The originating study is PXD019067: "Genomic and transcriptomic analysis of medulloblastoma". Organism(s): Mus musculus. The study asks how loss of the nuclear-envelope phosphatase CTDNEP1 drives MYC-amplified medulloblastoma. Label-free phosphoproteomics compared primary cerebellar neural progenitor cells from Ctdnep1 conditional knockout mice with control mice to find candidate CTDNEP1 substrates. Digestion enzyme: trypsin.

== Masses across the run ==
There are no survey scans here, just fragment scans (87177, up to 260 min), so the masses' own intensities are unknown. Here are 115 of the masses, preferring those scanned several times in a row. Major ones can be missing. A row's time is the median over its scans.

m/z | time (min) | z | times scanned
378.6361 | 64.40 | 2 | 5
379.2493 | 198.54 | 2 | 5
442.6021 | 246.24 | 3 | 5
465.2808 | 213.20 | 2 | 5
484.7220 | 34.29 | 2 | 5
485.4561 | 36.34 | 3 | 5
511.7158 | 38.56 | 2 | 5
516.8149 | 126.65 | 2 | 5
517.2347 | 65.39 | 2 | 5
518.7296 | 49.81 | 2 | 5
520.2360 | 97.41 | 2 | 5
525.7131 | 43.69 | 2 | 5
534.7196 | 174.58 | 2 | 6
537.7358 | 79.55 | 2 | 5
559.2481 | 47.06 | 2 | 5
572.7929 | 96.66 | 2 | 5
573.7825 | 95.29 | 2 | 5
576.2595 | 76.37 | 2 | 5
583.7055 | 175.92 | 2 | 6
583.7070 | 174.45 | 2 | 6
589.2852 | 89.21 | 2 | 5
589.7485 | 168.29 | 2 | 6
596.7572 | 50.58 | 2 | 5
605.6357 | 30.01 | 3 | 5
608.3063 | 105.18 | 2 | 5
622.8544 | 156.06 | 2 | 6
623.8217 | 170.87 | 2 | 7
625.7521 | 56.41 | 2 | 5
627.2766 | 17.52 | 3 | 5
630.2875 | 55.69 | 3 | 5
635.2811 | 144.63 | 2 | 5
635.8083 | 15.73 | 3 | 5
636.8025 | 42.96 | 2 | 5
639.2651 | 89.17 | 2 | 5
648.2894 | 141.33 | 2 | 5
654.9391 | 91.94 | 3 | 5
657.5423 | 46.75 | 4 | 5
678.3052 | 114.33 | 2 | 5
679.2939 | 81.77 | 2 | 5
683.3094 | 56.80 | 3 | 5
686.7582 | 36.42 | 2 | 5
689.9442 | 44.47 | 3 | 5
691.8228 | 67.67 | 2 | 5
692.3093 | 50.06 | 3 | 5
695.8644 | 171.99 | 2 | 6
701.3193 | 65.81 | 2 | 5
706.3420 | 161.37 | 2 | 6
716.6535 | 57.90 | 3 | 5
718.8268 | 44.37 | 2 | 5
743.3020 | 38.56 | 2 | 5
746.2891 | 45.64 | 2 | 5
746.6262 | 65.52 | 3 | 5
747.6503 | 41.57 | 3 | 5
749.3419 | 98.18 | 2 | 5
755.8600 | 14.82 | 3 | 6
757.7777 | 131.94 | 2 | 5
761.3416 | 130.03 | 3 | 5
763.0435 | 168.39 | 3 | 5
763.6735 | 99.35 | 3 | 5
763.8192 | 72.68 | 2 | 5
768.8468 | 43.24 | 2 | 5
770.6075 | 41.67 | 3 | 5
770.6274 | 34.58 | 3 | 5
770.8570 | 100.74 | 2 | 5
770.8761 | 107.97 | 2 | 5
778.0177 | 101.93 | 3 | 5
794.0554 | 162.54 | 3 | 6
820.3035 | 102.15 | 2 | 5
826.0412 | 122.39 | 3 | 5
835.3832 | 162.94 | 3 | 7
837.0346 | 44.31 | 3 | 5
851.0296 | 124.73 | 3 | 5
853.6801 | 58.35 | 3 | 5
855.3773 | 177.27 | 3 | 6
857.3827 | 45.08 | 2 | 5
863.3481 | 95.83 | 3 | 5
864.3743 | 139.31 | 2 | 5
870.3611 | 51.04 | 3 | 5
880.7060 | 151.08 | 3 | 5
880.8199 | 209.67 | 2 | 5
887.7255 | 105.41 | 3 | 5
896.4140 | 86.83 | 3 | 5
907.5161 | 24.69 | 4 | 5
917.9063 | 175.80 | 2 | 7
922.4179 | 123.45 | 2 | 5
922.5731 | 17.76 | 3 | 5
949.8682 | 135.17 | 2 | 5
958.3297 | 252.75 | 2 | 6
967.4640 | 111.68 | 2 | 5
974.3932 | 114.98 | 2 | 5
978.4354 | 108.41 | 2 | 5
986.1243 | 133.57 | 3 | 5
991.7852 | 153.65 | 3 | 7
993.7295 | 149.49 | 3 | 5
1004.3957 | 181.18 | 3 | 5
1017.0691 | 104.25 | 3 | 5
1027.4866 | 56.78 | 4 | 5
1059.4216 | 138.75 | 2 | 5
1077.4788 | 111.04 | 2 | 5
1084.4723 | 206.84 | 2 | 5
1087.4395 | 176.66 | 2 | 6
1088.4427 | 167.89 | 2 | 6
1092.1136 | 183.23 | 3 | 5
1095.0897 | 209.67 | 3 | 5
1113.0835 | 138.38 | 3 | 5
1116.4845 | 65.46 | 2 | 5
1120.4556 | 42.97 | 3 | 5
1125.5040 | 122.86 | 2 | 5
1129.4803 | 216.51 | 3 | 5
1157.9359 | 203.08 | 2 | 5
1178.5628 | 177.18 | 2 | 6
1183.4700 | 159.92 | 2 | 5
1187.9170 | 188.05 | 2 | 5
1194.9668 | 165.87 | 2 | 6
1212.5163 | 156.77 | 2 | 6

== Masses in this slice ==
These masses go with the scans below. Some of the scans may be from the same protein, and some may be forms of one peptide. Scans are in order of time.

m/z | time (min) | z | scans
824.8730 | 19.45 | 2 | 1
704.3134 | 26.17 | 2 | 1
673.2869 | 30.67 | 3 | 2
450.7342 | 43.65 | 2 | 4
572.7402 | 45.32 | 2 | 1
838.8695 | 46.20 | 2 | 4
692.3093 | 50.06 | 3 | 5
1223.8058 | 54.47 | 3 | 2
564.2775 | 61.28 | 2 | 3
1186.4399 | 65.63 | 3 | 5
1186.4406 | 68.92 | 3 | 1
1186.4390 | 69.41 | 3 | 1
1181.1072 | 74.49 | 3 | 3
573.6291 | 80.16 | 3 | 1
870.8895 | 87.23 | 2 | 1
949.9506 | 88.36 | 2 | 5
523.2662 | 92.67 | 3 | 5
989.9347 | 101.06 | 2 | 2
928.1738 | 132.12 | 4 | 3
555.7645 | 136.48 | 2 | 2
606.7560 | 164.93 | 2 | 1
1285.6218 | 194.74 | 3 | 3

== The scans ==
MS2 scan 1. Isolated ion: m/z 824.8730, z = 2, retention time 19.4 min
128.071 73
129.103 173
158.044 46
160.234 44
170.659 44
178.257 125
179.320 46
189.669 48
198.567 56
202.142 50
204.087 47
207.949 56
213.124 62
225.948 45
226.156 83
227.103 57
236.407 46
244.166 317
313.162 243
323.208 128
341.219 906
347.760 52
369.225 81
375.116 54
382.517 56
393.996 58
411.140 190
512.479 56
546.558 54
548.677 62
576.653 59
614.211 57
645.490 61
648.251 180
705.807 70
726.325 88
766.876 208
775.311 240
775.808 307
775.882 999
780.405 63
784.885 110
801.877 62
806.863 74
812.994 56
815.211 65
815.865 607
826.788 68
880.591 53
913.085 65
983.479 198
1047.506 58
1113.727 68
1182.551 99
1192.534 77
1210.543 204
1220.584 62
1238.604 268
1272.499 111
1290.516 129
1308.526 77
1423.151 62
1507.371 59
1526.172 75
First choice: SRS[Phospho]PGTPAGEGSGSPPK [moderate, 80%]; else S[Phospho]RSPGTPAGEGSGSPPK [very weak, 5%]
Localization is not certain.
Peak assignments under the best match: y1-H2O (129.10), y2-H2O (226.16), y2 (244.17), b3-H3PO4 (313.16), y3-H2O (323.21), y3 (341.22), b3 (411.14), b6-H2O (648.25), precursor-H3PO4 2+ (775.88), precursor-H2O 2+ (815.87), y11 (983.48), b14-H3PO4 (1210.54), y14-H2O (1220.58), y14 (1238.60), b14-H2O (1290.52), b14 (1308.53)

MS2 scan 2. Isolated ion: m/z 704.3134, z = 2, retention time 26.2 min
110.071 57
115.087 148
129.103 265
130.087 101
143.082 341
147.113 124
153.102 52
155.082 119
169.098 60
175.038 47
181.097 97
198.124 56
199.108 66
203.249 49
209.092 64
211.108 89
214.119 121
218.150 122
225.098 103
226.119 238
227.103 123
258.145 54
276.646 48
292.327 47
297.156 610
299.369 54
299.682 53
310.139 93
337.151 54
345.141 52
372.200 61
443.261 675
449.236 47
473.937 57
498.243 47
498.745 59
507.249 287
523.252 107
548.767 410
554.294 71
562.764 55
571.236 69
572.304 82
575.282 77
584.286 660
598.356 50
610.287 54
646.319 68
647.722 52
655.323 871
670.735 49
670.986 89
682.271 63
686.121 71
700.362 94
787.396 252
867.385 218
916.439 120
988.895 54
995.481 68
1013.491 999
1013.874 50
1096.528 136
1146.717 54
First choice: AAAT[Phospho]PESQEPQAK [very strong, 99%]
Peak assignments: a2 (115.09), y1-H2O (129.10), y1-NH3 (130.09), b2 (143.08), y1 (147.11), int PQ-CO (198.12), int PE-CO (199.11), int PE-H2O (209.09), b3 (214.12), y2 (218.15), int PQ (226.12), int PE (227.10), b4-H3PO4 (297.16), int ESQ (345.14), y4 (443.26), y9-H2O 2+ (498.24), y9 2+ (507.25), b6-H3PO4 (523.25), y10-H3PO4 2+ (548.77), y5-H2O (554.29), int PESQE (571.24), y5 (572.30), y11-H3PO4 2+ (584.29), b7-H3PO4 (610.29), precursor-H3PO4 2+ (655.32), y6 (700.36), y7 (787.40), b9-H3PO4 (867.39), y8 (916.44), y9-H2O (995.48), y9 (1013.49), y10-H3PO4 (1096.53)

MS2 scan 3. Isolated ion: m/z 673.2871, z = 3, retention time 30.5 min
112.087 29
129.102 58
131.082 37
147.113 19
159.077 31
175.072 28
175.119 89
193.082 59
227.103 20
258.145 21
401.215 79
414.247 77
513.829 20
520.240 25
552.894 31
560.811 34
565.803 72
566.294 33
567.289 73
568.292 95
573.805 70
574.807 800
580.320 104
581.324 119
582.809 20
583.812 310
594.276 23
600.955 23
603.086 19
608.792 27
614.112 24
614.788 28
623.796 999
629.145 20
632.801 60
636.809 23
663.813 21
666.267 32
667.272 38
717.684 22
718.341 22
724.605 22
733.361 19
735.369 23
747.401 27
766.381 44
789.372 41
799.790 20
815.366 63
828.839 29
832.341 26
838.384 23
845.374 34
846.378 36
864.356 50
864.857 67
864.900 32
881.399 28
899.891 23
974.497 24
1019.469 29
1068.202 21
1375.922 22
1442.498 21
First choice: unidentified

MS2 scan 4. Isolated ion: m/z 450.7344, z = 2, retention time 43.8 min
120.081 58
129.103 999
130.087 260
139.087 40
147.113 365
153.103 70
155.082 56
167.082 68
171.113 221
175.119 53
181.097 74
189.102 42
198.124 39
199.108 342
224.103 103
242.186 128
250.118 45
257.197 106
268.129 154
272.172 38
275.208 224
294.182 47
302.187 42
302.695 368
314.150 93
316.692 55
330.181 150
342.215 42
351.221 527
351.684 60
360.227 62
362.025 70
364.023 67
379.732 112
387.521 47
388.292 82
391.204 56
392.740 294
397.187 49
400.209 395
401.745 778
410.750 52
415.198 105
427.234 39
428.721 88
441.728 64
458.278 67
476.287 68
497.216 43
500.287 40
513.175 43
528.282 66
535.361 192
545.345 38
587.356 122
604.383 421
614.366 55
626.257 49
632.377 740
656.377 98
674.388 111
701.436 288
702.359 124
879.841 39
First choice: TPS[Phospho]FLKK [strong, 95%]
Peak assignments: imm(F) (120.08), y1-H2O (129.10), y1-NH3 (130.09), y1 (147.11), a2 (171.11), b2-H2O (181.10), b2 (199.11), int LK (242.19), y2-H2O (257.20), b3-H3PO4 (268.13), y2 (275.21), y5-H3PO4 2+ (302.70), y6-H3PO4 2+ (351.22), y5 2+ (351.68), y3 (388.29), y6-H2O 2+ (391.20), y6 2+ (400.21), precursor-H3PO4 2+ (401.75), b4-H3PO4 (415.20), precursor-H2O 2+ (441.73), b4 (513.18), b5-H3PO4 (528.28), y4 (535.36), y5-H3PO4 (604.38), b5 (626.26), b6-H3PO4 (656.38), y6-H3PO4 (701.44), y5 (702.36)

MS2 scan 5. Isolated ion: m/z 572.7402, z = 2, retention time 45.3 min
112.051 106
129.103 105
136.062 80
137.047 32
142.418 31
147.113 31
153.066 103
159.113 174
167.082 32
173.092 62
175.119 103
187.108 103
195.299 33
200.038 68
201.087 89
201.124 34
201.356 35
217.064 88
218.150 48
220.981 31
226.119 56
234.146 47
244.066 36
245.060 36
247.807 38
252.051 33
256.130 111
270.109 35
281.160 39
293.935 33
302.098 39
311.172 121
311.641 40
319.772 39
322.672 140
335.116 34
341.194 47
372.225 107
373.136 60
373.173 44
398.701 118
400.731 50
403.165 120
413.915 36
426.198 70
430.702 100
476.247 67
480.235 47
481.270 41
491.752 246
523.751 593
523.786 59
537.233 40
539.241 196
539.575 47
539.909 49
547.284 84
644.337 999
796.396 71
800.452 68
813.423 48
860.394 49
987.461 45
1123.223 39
First choice: SVS[Phospho]M[Oxidation]PAETAR [very strong, 99%]
Peak assignments: a2 (159.11), int TA (173.09), y1 (175.12), b2 (187.11), int AE (201.09), b3-H3PO4 (256.13), y6 2+ (322.67), int AETA (373.17), b4-H3PO4 (403.17), y8-H3PO4 2+ (430.70), y4 (476.25), y9-H3PO4 2+ (480.24), precursor-H3PO4 2+ (523.75), y5 (547.28), y6 (644.34), y8-H3PO4 (860.39)

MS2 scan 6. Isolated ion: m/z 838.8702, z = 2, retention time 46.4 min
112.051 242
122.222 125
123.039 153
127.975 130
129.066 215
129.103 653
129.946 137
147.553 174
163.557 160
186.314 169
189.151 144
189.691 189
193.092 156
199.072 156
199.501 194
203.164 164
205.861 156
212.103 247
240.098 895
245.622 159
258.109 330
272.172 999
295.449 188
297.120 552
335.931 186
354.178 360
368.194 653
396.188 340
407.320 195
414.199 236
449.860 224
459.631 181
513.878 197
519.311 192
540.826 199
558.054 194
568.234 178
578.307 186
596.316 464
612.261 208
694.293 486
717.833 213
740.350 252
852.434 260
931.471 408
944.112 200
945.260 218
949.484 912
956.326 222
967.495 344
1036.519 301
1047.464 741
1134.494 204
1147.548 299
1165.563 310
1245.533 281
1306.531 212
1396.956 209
First choice: EQGVESPGAQPASS[Phospho]PR [moderate, 80%]; else EQGVESPGAQPAS[Phospho]SPR [very weak, 5%]
Localization is not certain.
Peak assignments under the best match: int GA (129.07), b2-H2O (240.10), b2 (258.11), y2 (272.17), b3-H2O (297.12), int PGAQ (354.18), int AQPA (368.19), b4-H2O (396.19), b4 (414.20), y6-H3PO4 (596.32), b6-H2O (612.26), y6 (694.29), y9-H3PO4 (852.43), y10-H3PO4 (949.48), y11-H3PO4 (1036.52), y10 (1047.46), y11 (1134.49), y12-H3PO4 (1165.56), y12-H2O (1245.53)

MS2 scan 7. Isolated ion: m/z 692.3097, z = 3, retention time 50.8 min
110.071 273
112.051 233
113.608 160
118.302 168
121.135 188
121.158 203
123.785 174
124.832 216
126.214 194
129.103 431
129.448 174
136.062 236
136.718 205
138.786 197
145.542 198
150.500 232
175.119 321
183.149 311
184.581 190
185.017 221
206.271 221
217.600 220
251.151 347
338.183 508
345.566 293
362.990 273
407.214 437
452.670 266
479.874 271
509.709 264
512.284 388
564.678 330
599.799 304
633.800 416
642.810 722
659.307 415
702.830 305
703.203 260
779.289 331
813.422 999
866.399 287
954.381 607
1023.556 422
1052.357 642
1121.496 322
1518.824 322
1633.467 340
First choice: HLSS[Phospho]TSDDEPLSSVNHAAK [very weak, 25%]; else HLSSTS[Phospho]DDEPLSSVNHAAK [very weak, 20%]; else HLSST[Phospho]SDDEPLSSVNHAAK [very weak, 10%]; else HLS[Phospho]STSDDEPLSSVNHAAK [very weak, 5%]
Localization is not certain.
Peak assignments under the best match: imm(H) (110.07), y1-H2O (129.10), b2 (251.15), b3 (338.18), y8 2+ (407.21), y10 2+ (512.28), y8 (813.42), b9-H3PO4 (954.38), y10 (1023.56), b9 (1052.36)

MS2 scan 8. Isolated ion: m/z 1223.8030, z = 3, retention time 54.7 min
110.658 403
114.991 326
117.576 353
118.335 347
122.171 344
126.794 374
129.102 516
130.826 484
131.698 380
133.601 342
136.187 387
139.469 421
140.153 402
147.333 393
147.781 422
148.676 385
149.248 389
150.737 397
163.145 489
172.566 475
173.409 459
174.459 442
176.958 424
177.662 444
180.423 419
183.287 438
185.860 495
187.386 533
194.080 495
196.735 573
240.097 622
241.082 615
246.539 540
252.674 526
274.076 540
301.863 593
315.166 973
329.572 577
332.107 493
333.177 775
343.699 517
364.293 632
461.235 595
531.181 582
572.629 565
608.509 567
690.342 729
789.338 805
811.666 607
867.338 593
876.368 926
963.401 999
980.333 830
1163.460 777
First choice: KEGGGDSSASSPTEEEQEQGEMSAC[Carbamidomethyl]S[Phospho]DEGTAQEGK [weak, 55%]
Peak assignments: y1-H2O (129.10), b3 (315.17), y3 (333.18), y4 (461.24), y7 (690.34), b9 (789.34), b10 (876.37), b11 (963.40), y11-H3PO4 (1163.46)

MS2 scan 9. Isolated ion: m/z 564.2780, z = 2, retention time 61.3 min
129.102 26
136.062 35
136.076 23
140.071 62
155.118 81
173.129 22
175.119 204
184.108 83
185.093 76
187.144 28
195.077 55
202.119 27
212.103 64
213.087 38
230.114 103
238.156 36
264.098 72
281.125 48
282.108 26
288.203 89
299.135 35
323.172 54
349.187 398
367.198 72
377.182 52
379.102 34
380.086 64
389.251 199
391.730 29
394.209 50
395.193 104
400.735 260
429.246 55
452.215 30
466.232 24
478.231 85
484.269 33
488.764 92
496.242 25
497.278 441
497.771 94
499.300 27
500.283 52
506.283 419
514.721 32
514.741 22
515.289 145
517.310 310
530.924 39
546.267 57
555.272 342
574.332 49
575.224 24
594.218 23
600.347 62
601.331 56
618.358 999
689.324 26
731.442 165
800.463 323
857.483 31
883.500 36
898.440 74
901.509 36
First choice: QTS[Phospho]ITQTIR [very strong, 99%]
Peak assignments: y1 (175.12), a2 (202.12), b2-H2O (212.10), b2-NH3 (213.09), b2 (230.11), y2 (288.20), b3-H3PO4 (299.14), b3-H2O (379.10), b3-NH3 (380.09), y3 (389.25), y7-H3PO4 2+ (400.74), y4-H2O (499.30), y4-NH3 (500.28), precursor-H3PO4 2+ (515.29), y4 (517.31), precursor-H2O 2+ (555.27), b5-NH3 (594.22), y5-H2O (600.35), y5-NH3 (601.33), y5 (618.36), y6 (731.44), y7-H3PO4 (800.46), y7 (898.44), y8-H3PO4 (901.51)

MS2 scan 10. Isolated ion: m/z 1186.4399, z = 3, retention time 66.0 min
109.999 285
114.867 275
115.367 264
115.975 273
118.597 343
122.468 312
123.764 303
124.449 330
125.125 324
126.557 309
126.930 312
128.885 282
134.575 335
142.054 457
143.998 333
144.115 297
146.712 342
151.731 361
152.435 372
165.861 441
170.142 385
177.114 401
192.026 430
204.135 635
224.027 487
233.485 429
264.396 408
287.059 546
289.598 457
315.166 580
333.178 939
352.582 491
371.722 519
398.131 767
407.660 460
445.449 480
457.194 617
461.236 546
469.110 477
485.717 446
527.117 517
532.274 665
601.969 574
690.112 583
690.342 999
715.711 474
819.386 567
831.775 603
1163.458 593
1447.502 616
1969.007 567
First choice: EGGGDSSASSPTEEEQEQGEM[Oxidation]SAC[Carbamidomethyl]S[Phospho]DEGTAQEGK [weak, 55%]
Peak assignments: y2 (204.14), y3-H2O (315.17), y3 (333.18), b5-H2O (398.13), int PTEE (457.19), y4 (461.24), y5 (532.27), y7 (690.34), y8 (819.39), y11-H3PO4 (1163.46)

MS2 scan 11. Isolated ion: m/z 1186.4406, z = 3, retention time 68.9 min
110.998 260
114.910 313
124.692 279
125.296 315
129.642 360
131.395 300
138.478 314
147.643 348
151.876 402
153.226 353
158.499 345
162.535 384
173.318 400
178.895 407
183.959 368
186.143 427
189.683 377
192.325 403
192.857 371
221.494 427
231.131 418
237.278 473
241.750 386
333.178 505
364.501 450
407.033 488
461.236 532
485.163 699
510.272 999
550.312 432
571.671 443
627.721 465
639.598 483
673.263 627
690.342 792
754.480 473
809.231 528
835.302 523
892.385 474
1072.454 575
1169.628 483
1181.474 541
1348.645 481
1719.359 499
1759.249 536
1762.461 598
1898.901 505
First choice: EGGGDSSASSPTEEEQEQGEM[Oxidation]S[Phospho]AC[Carbamidomethyl]SDEGTAQEGK [very weak, 25%]; else EGGGDSSASS[Phospho]PTEEEQEQGEM[Oxidation]SAC[Carbamidomethyl]SDEGTAQEGK [very weak, 15%]
Localization is not certain.
Peak assignments under the best match: y3 (333.18), y4 (461.24), b6-H2O (485.16), y7 (690.34), b10 (835.30), y11 (1181.47)

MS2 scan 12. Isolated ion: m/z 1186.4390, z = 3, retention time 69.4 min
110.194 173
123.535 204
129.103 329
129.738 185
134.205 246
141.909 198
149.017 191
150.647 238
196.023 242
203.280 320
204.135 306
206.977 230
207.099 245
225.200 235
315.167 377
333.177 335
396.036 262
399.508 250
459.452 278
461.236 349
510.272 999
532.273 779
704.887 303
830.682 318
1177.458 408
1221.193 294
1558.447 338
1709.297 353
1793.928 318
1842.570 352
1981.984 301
First choice: EGGGDSSASSPTEEEQEQGEM[Oxidation]SAC[Carbamidomethyl]S[Phospho]DEGTAQEGK [very weak, 35%]; else EGGGDSSASS[Phospho]PTEEEQEQGEM[Oxidation]SAC[Carbamidomethyl]SDEGTAQEGK [very weak, 5%]; else EGGGDSSASSPTEEEQEQGEM[Oxidation]S[Phospho]AC[Carbamidomethyl]SDEGTAQEGK [very weak, 5%]
Localization is not certain.
Peak assignments under the best match: y1-H2O (129.10), y2 (204.14), y3-H2O (315.17), y3 (333.18), y4 (461.24), y5 (532.27)

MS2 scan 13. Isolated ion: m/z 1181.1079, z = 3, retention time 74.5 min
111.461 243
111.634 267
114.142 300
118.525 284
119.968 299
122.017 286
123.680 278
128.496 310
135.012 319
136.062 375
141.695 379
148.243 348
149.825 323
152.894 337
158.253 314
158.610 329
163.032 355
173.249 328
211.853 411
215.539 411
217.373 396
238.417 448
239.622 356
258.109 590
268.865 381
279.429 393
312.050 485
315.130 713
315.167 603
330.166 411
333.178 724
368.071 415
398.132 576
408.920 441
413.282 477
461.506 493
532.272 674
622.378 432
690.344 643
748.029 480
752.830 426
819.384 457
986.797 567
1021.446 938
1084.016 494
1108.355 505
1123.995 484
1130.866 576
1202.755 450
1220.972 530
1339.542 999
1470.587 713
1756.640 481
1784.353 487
First choice: EGGGDSSASS[Phospho]PTEEEQEQGEMSAC[Carbamidomethyl]SDEGTAQEGK [very weak, 35%]; else EGGGDSSAS[Phospho]SPTEEEQEQGEMSAC[Carbamidomethyl]SDEGTAQEGK [very weak, 10%]; else EGGGDSS[Phospho]ASSPTEEEQEQGEMSAC[Carbamidomethyl]SDEGTAQEGK [very weak, 5%]
Localization is not certain.
Peak assignments under the best match: int EQG (315.13), y3-H2O (315.17), y3 (333.18), b5-H2O (398.13), y5 (532.27), y7 (690.34), y8 (819.38), y10 (1021.45), y13 (1339.54), y14 (1470.59)

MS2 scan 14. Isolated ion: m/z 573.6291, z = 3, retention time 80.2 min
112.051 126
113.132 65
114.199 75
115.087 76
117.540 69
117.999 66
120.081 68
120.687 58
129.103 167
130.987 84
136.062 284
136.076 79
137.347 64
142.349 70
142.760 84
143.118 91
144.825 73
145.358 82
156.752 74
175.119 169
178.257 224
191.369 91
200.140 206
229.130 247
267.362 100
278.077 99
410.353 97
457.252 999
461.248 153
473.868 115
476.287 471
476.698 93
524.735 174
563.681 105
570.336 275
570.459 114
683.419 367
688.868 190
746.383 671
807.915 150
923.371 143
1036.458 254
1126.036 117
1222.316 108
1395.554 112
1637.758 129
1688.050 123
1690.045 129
First choice: RQNSVNS[Phospho]GILLPANR [weak, 50%]; else RQNS[Phospho]VNSGILLPANR [weak, 40%]
Localization is not certain.
Peak assignments under the best match: y1 (175.12), y4 2+ (229.13), y4 (457.25), y5 (570.34), y6 (683.42), b8 (923.37), b9 (1036.46)

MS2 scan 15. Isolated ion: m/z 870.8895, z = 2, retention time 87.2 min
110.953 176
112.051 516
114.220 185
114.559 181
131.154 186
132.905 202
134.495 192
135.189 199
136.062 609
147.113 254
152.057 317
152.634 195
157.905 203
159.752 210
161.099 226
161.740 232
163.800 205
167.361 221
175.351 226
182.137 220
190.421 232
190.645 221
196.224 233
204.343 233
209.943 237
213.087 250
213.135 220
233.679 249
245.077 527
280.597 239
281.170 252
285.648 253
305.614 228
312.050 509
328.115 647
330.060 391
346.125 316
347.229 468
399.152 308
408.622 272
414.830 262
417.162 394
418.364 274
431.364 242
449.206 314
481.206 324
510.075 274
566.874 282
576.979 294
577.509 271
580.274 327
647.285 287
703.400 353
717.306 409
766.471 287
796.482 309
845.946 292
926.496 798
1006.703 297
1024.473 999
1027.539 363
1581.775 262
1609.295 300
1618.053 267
First choice: DETAAQTPGS[Phospho]GEAVLSK [very strong, 98%]
Peak assignments: y1 (147.11), b2 (245.08), b3-H2O (328.12), b3 (346.13), y3 (347.23), b4-H2O (399.15), b4 (417.16), y7 (703.40), b7 (717.31), y10-H3PO4 (926.50), y10 (1024.47), y11-H3PO4 (1027.54)

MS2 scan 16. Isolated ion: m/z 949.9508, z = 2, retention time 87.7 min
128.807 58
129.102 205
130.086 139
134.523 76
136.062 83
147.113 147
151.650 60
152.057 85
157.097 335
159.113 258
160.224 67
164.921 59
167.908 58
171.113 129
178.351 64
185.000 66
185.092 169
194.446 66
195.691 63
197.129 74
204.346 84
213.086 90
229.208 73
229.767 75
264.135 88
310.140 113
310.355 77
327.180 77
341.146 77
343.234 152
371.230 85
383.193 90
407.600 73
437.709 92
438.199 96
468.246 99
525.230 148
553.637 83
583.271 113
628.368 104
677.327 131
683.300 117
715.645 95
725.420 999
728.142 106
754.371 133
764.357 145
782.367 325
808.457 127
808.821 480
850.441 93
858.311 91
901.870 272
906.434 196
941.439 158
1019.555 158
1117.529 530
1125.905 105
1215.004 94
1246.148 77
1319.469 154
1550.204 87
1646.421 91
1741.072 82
First choice: SPPDQSAVPNT[Phospho]PPSTPVK [very strong, 99%]
Peak assignments: y1-H2O (129.10), y1-NH3 (130.09), y1 (147.11), a2 (157.10), int AV (171.11), b2 (185.09), int VP (197.13), int PD (213.09), b3-H2O (264.14), int PPD (310.14), int PDQ (341.15), y3 (343.23), int PPST (383.19), int PPDQ (438.20), b5 (525.23), y6 (628.37), b7 (683.30), y7 (725.42), a8 (754.37), b8-H2O (764.36), b8 (782.37), y8-H3PO4 (808.46), y8 (906.43), precursor-NH3 2+ (941.44), y10-H3PO4 (1019.56), y10 (1117.53)

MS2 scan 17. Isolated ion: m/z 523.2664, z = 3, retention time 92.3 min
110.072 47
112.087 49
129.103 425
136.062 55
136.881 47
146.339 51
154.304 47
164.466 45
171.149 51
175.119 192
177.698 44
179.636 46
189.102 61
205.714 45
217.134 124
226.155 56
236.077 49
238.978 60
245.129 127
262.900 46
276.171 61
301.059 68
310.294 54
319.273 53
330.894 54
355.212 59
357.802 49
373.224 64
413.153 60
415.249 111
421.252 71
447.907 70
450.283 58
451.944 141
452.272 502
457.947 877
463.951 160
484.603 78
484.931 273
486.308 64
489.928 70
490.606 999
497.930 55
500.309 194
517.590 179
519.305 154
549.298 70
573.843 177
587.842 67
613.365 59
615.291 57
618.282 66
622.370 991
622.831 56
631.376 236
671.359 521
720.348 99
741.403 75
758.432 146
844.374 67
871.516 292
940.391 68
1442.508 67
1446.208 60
First choice: KPFKLS[Phospho]GLS[Phospho]FKR [strong, 85%]
Peak assignments: imm(R-NH3) (112.09), y1 (175.12), y3-NH3 2+ (217.13), b2 (226.16), b3-H2O (355.21), b3 (373.22), y3 (450.28), int PFKL (486.31), precursor-H3PO4 3+ (490.61), precursor-NH3 3+ (517.59), y4-H3PO4 (519.31), y9-H3PO4 2+ (549.30), y10-H3PO4 2+ (622.83), y11-H3PO4 2+ (671.36), y11 2+ (720.35)

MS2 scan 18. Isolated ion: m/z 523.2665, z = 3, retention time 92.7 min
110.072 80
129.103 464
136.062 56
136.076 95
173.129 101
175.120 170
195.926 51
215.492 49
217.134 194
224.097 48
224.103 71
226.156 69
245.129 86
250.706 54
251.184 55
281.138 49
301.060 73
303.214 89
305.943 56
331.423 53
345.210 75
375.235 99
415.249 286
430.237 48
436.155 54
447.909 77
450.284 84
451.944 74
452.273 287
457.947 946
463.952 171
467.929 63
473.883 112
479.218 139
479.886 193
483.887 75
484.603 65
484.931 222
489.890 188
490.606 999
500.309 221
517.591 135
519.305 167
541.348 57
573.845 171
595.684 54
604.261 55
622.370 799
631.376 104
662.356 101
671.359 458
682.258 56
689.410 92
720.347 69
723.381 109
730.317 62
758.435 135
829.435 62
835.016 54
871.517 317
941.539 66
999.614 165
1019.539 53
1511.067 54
Same precursor as scan 17 and at about the same time. Shared peaks include that scan's b2, y1, y3 and y11 2+.
First choice: KPFKLS[Phospho]GLS[Phospho]FKR [strong, 95%]
Peak assignments: y1 (175.12), y3-NH3 2+ (217.13), b2 (226.16), y2 (303.21), y6-H3PO4 2+ (345.21), y3 (450.28), precursor-H3PO4 3+ (490.61), precursor-NH3 3+ (517.59), y4-H3PO4 (519.31), y11-H3PO4 2+ (671.36), y6-H3PO4 (689.41), y11 2+ (720.35)

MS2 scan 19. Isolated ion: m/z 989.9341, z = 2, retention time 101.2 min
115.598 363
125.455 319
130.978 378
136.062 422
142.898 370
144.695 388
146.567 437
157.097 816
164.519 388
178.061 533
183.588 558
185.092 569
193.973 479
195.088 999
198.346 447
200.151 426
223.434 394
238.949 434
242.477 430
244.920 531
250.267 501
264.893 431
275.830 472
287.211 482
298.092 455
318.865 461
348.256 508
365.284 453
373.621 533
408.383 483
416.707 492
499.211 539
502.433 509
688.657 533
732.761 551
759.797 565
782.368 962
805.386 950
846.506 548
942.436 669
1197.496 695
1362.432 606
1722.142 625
First choice: SPPDQSAVPNT[Phospho]PPST[Phospho]PVK [weak, 40%]; else SPPDQSAVPNT[Phospho]PPS[Phospho]TPVK [very weak, 20%]
Localization is not certain.
Peak assignments under the best match: a2 (157.10), b2 (185.09), b8 (782.37), y7 (805.39), y10 (1197.50)

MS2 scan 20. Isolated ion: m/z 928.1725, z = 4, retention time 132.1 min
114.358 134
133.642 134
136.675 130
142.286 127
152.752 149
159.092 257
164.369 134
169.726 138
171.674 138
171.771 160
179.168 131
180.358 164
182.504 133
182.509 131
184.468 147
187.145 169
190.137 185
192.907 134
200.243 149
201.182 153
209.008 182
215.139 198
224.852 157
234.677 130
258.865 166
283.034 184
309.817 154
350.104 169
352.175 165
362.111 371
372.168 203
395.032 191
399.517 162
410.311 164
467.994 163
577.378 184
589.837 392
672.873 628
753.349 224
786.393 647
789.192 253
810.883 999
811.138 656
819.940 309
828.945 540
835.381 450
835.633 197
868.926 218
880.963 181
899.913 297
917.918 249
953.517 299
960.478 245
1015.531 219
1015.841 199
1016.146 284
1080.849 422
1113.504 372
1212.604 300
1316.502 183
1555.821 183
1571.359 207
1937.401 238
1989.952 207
First choice: unknown

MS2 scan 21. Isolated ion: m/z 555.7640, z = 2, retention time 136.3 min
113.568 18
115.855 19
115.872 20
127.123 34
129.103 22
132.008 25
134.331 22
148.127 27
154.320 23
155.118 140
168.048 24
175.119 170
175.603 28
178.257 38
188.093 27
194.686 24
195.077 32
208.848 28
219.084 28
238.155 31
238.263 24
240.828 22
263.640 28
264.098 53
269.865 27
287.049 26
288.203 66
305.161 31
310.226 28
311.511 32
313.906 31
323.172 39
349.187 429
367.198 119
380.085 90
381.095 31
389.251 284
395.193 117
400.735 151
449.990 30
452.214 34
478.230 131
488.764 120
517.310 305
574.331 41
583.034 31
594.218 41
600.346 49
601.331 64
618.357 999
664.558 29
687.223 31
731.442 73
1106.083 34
Compared with scan 9, the neutral mass is about 17.03 Da lighter. The peaks in common include scan 9's y1, y2, y3, y4, y5 and y6.
First choice: [Gln->pyro-Glu]-QT[Phospho]SITQTIR [weak, 50%]; else [Gln->pyro-Glu]-QTS[Phospho]ITQTIR [weak, 45%]
Localization is not certain.
Peak assignments under the best match: y1 (175.12), b2-H3PO4 (195.08), y2 (288.20), b3 (380.09), y3 (389.25), b4-H3PO4 (395.19), y7-H2O 2+ (400.74), y4 (517.31), b5 (594.22), y5-H2O (600.35), y5-NH3 (601.33), y5 (618.36), y6 (731.44)

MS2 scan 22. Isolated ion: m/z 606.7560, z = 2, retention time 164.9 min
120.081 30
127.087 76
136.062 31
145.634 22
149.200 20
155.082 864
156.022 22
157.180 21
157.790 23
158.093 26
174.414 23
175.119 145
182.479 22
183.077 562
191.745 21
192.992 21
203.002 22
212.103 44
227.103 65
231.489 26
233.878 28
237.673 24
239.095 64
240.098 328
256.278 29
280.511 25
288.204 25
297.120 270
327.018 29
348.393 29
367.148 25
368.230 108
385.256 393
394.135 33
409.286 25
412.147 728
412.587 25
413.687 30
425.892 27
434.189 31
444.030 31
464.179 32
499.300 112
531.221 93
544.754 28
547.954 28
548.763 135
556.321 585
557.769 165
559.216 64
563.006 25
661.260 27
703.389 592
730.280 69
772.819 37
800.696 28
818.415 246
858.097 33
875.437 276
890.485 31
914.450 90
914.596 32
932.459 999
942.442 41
First choice: [Acetyl]-S[Phospho]AGGDFGNPLR [very strong, 99%]
Peak assignments: imm(F) (120.08), y1-NH3 (158.09), y1 (175.12), b2-H3PO4 (183.08), int NP (212.10), b3-H3PO4 (240.10), y2 (288.20), b4-H3PO4 (297.12), y3-NH3 (368.23), y3 (385.26), b5-H3PO4 (412.15), y4 (499.30), y5 (556.32), precursor-H3PO4 2+ (557.77), b6-H3PO4 (559.22), y6 (703.39), b8-H3PO4 (730.28), y7 (818.42), y8 (875.44), y9-H2O (914.45), y9 (932.46)

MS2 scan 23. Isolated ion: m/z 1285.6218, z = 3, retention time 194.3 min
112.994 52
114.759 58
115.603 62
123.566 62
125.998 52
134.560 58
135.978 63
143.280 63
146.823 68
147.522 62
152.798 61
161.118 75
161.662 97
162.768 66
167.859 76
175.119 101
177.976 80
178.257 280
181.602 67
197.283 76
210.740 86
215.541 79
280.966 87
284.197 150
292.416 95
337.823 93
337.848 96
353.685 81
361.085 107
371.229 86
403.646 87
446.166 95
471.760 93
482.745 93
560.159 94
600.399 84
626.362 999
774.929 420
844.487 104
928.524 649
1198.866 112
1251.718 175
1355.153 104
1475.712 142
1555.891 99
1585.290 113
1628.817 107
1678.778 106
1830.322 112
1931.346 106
First choice: GLLSQN[Deamidated]GSFGPSPVS[Phospho]GGEC[Carbamidomethyl]SPPLPAEPPGRPLSATLSR [strong, 85%]
Peak assignments: y1 (175.12), b3 (284.20), b4 (371.23), y12 2+ (626.36), y15 2+ (774.93), y8 (844.49), y18 2+ (928.52), y12 (1251.72), y26 2+ (1355.15), y29 2+ (1475.71), y33 2+ (1678.78)

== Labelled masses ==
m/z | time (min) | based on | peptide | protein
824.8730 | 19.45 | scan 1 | SRS[Phospho]PGTPAGEGSGSPPK (site uncertain) | Add1
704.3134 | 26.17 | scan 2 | AAAT[Phospho]PESQEPQAK | Marcksl1
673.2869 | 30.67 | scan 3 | no label | -
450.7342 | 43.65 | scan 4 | TPS[Phospho]FLKK | Add1 (or a close relative)
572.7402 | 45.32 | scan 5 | SVS[Phospho]M[Oxidation]PAETAR | Rhbdf1
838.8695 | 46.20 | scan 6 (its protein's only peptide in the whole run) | EQGVESPGAQPASS[Phospho]PR (site uncertain) | Txlna (rests on one peptide)
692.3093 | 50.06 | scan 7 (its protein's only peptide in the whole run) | HLSS[Phospho]TSDDEPLSSVNHAAK (only a guess) | Cmtr1, if the peptide is right (rests on one peptide)
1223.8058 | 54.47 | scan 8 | KEGGGDSSASSPTEEEQEQGEMSAC[Carbamidomethyl]S[Phospho]DEGTAQEGK (uncertain) | Marcksl1, if the peptide is right
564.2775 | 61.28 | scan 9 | QTS[Phospho]ITQTIR | Rhbdf1
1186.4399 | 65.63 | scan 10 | EGGGDSSASSPTEEEQEQGEM[Oxidation]SAC[Carbamidomethyl]S[Phospho]DEGTAQEGK (uncertain) | Marcksl1, if the peptide is right
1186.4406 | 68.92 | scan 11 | EGGGDSSASSPTEEEQEQGEM[Oxidation]S[Phospho]AC[Carbamidomethyl]SDEGTAQEGK (only a guess) | Marcksl1, if the peptide is right
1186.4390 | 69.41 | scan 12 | EGGGDSSASSPTEEEQEQGEM[Oxidation]SAC[Carbamidomethyl]S[Phospho]DEGTAQEGK (only a guess) | Marcksl1, if the peptide is right
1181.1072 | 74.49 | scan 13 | EGGGDSSASS[Phospho]PTEEEQEQGEMSAC[Carbamidomethyl]SDEGTAQEGK (only a guess) | Marcksl1, if the peptide is right
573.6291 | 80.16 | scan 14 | RQNSVNS[Phospho]GILLPANR (site uncertain) | Phlpp2
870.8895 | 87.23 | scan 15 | DETAAQTPGS[Phospho]GEAVLSK | Mia3
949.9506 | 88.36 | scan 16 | SPPDQSAVPNT[Phospho]PPSTPVK | Add1
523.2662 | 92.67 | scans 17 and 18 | KPFKLS[Phospho]GLS[Phospho]FKR | Marcksl1
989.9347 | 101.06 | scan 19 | SPPDQSAVPNT[Phospho]PPST[Phospho]PVK (only a guess) | Add1, if the peptide is right
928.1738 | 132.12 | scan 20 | no label | -
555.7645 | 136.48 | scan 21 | [Gln->pyro-Glu]-QT[Phospho]SITQTIR (site uncertain) | Rhbdf1
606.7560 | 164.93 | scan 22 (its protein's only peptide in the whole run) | [Acetyl]-S[Phospho]AGGDFGNPLR | Rab6a (or a close relative) (rests on one peptide)
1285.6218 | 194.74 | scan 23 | GLLSQN[Deamidated]GSFGPSPVS[Phospho]GGEC[Carbamidomethyl]SPPLPAEPPGRPLSATLSR | Mia3

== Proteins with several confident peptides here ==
- Scans 1, 4 and 16: 3 peptides of Alpha-adducin (Add1, Q9QYC0). These scans cover residues 353-369, 600-617 and 722-728 of its 735 residues. 1 of the peptides could also come from a close relative. Scan 19 may belong here too.
- Scans 2, 17 and 18: 2 peptides of MARCKS-related protein (Marcksl1, P28667). These scans cover residues 96-107 and 145-157 of its 200 residues. Scans 8, 10, 11, 12 and 13 may belong here too.
- Scans 5, 9 and 21: 2 peptides of Inactive rhomboid protein 1 (Rhbdf1, Q6PIX5). These scans cover residues 49-58 and 74-82 of its 856 residues.
- Scans 15 and 23: 2 peptides of Transport and Golgi organization protein 1 homolog (Mia3, Q8BI84). These scans cover residues 811-827 and 1686-1723 of its 1930 residues.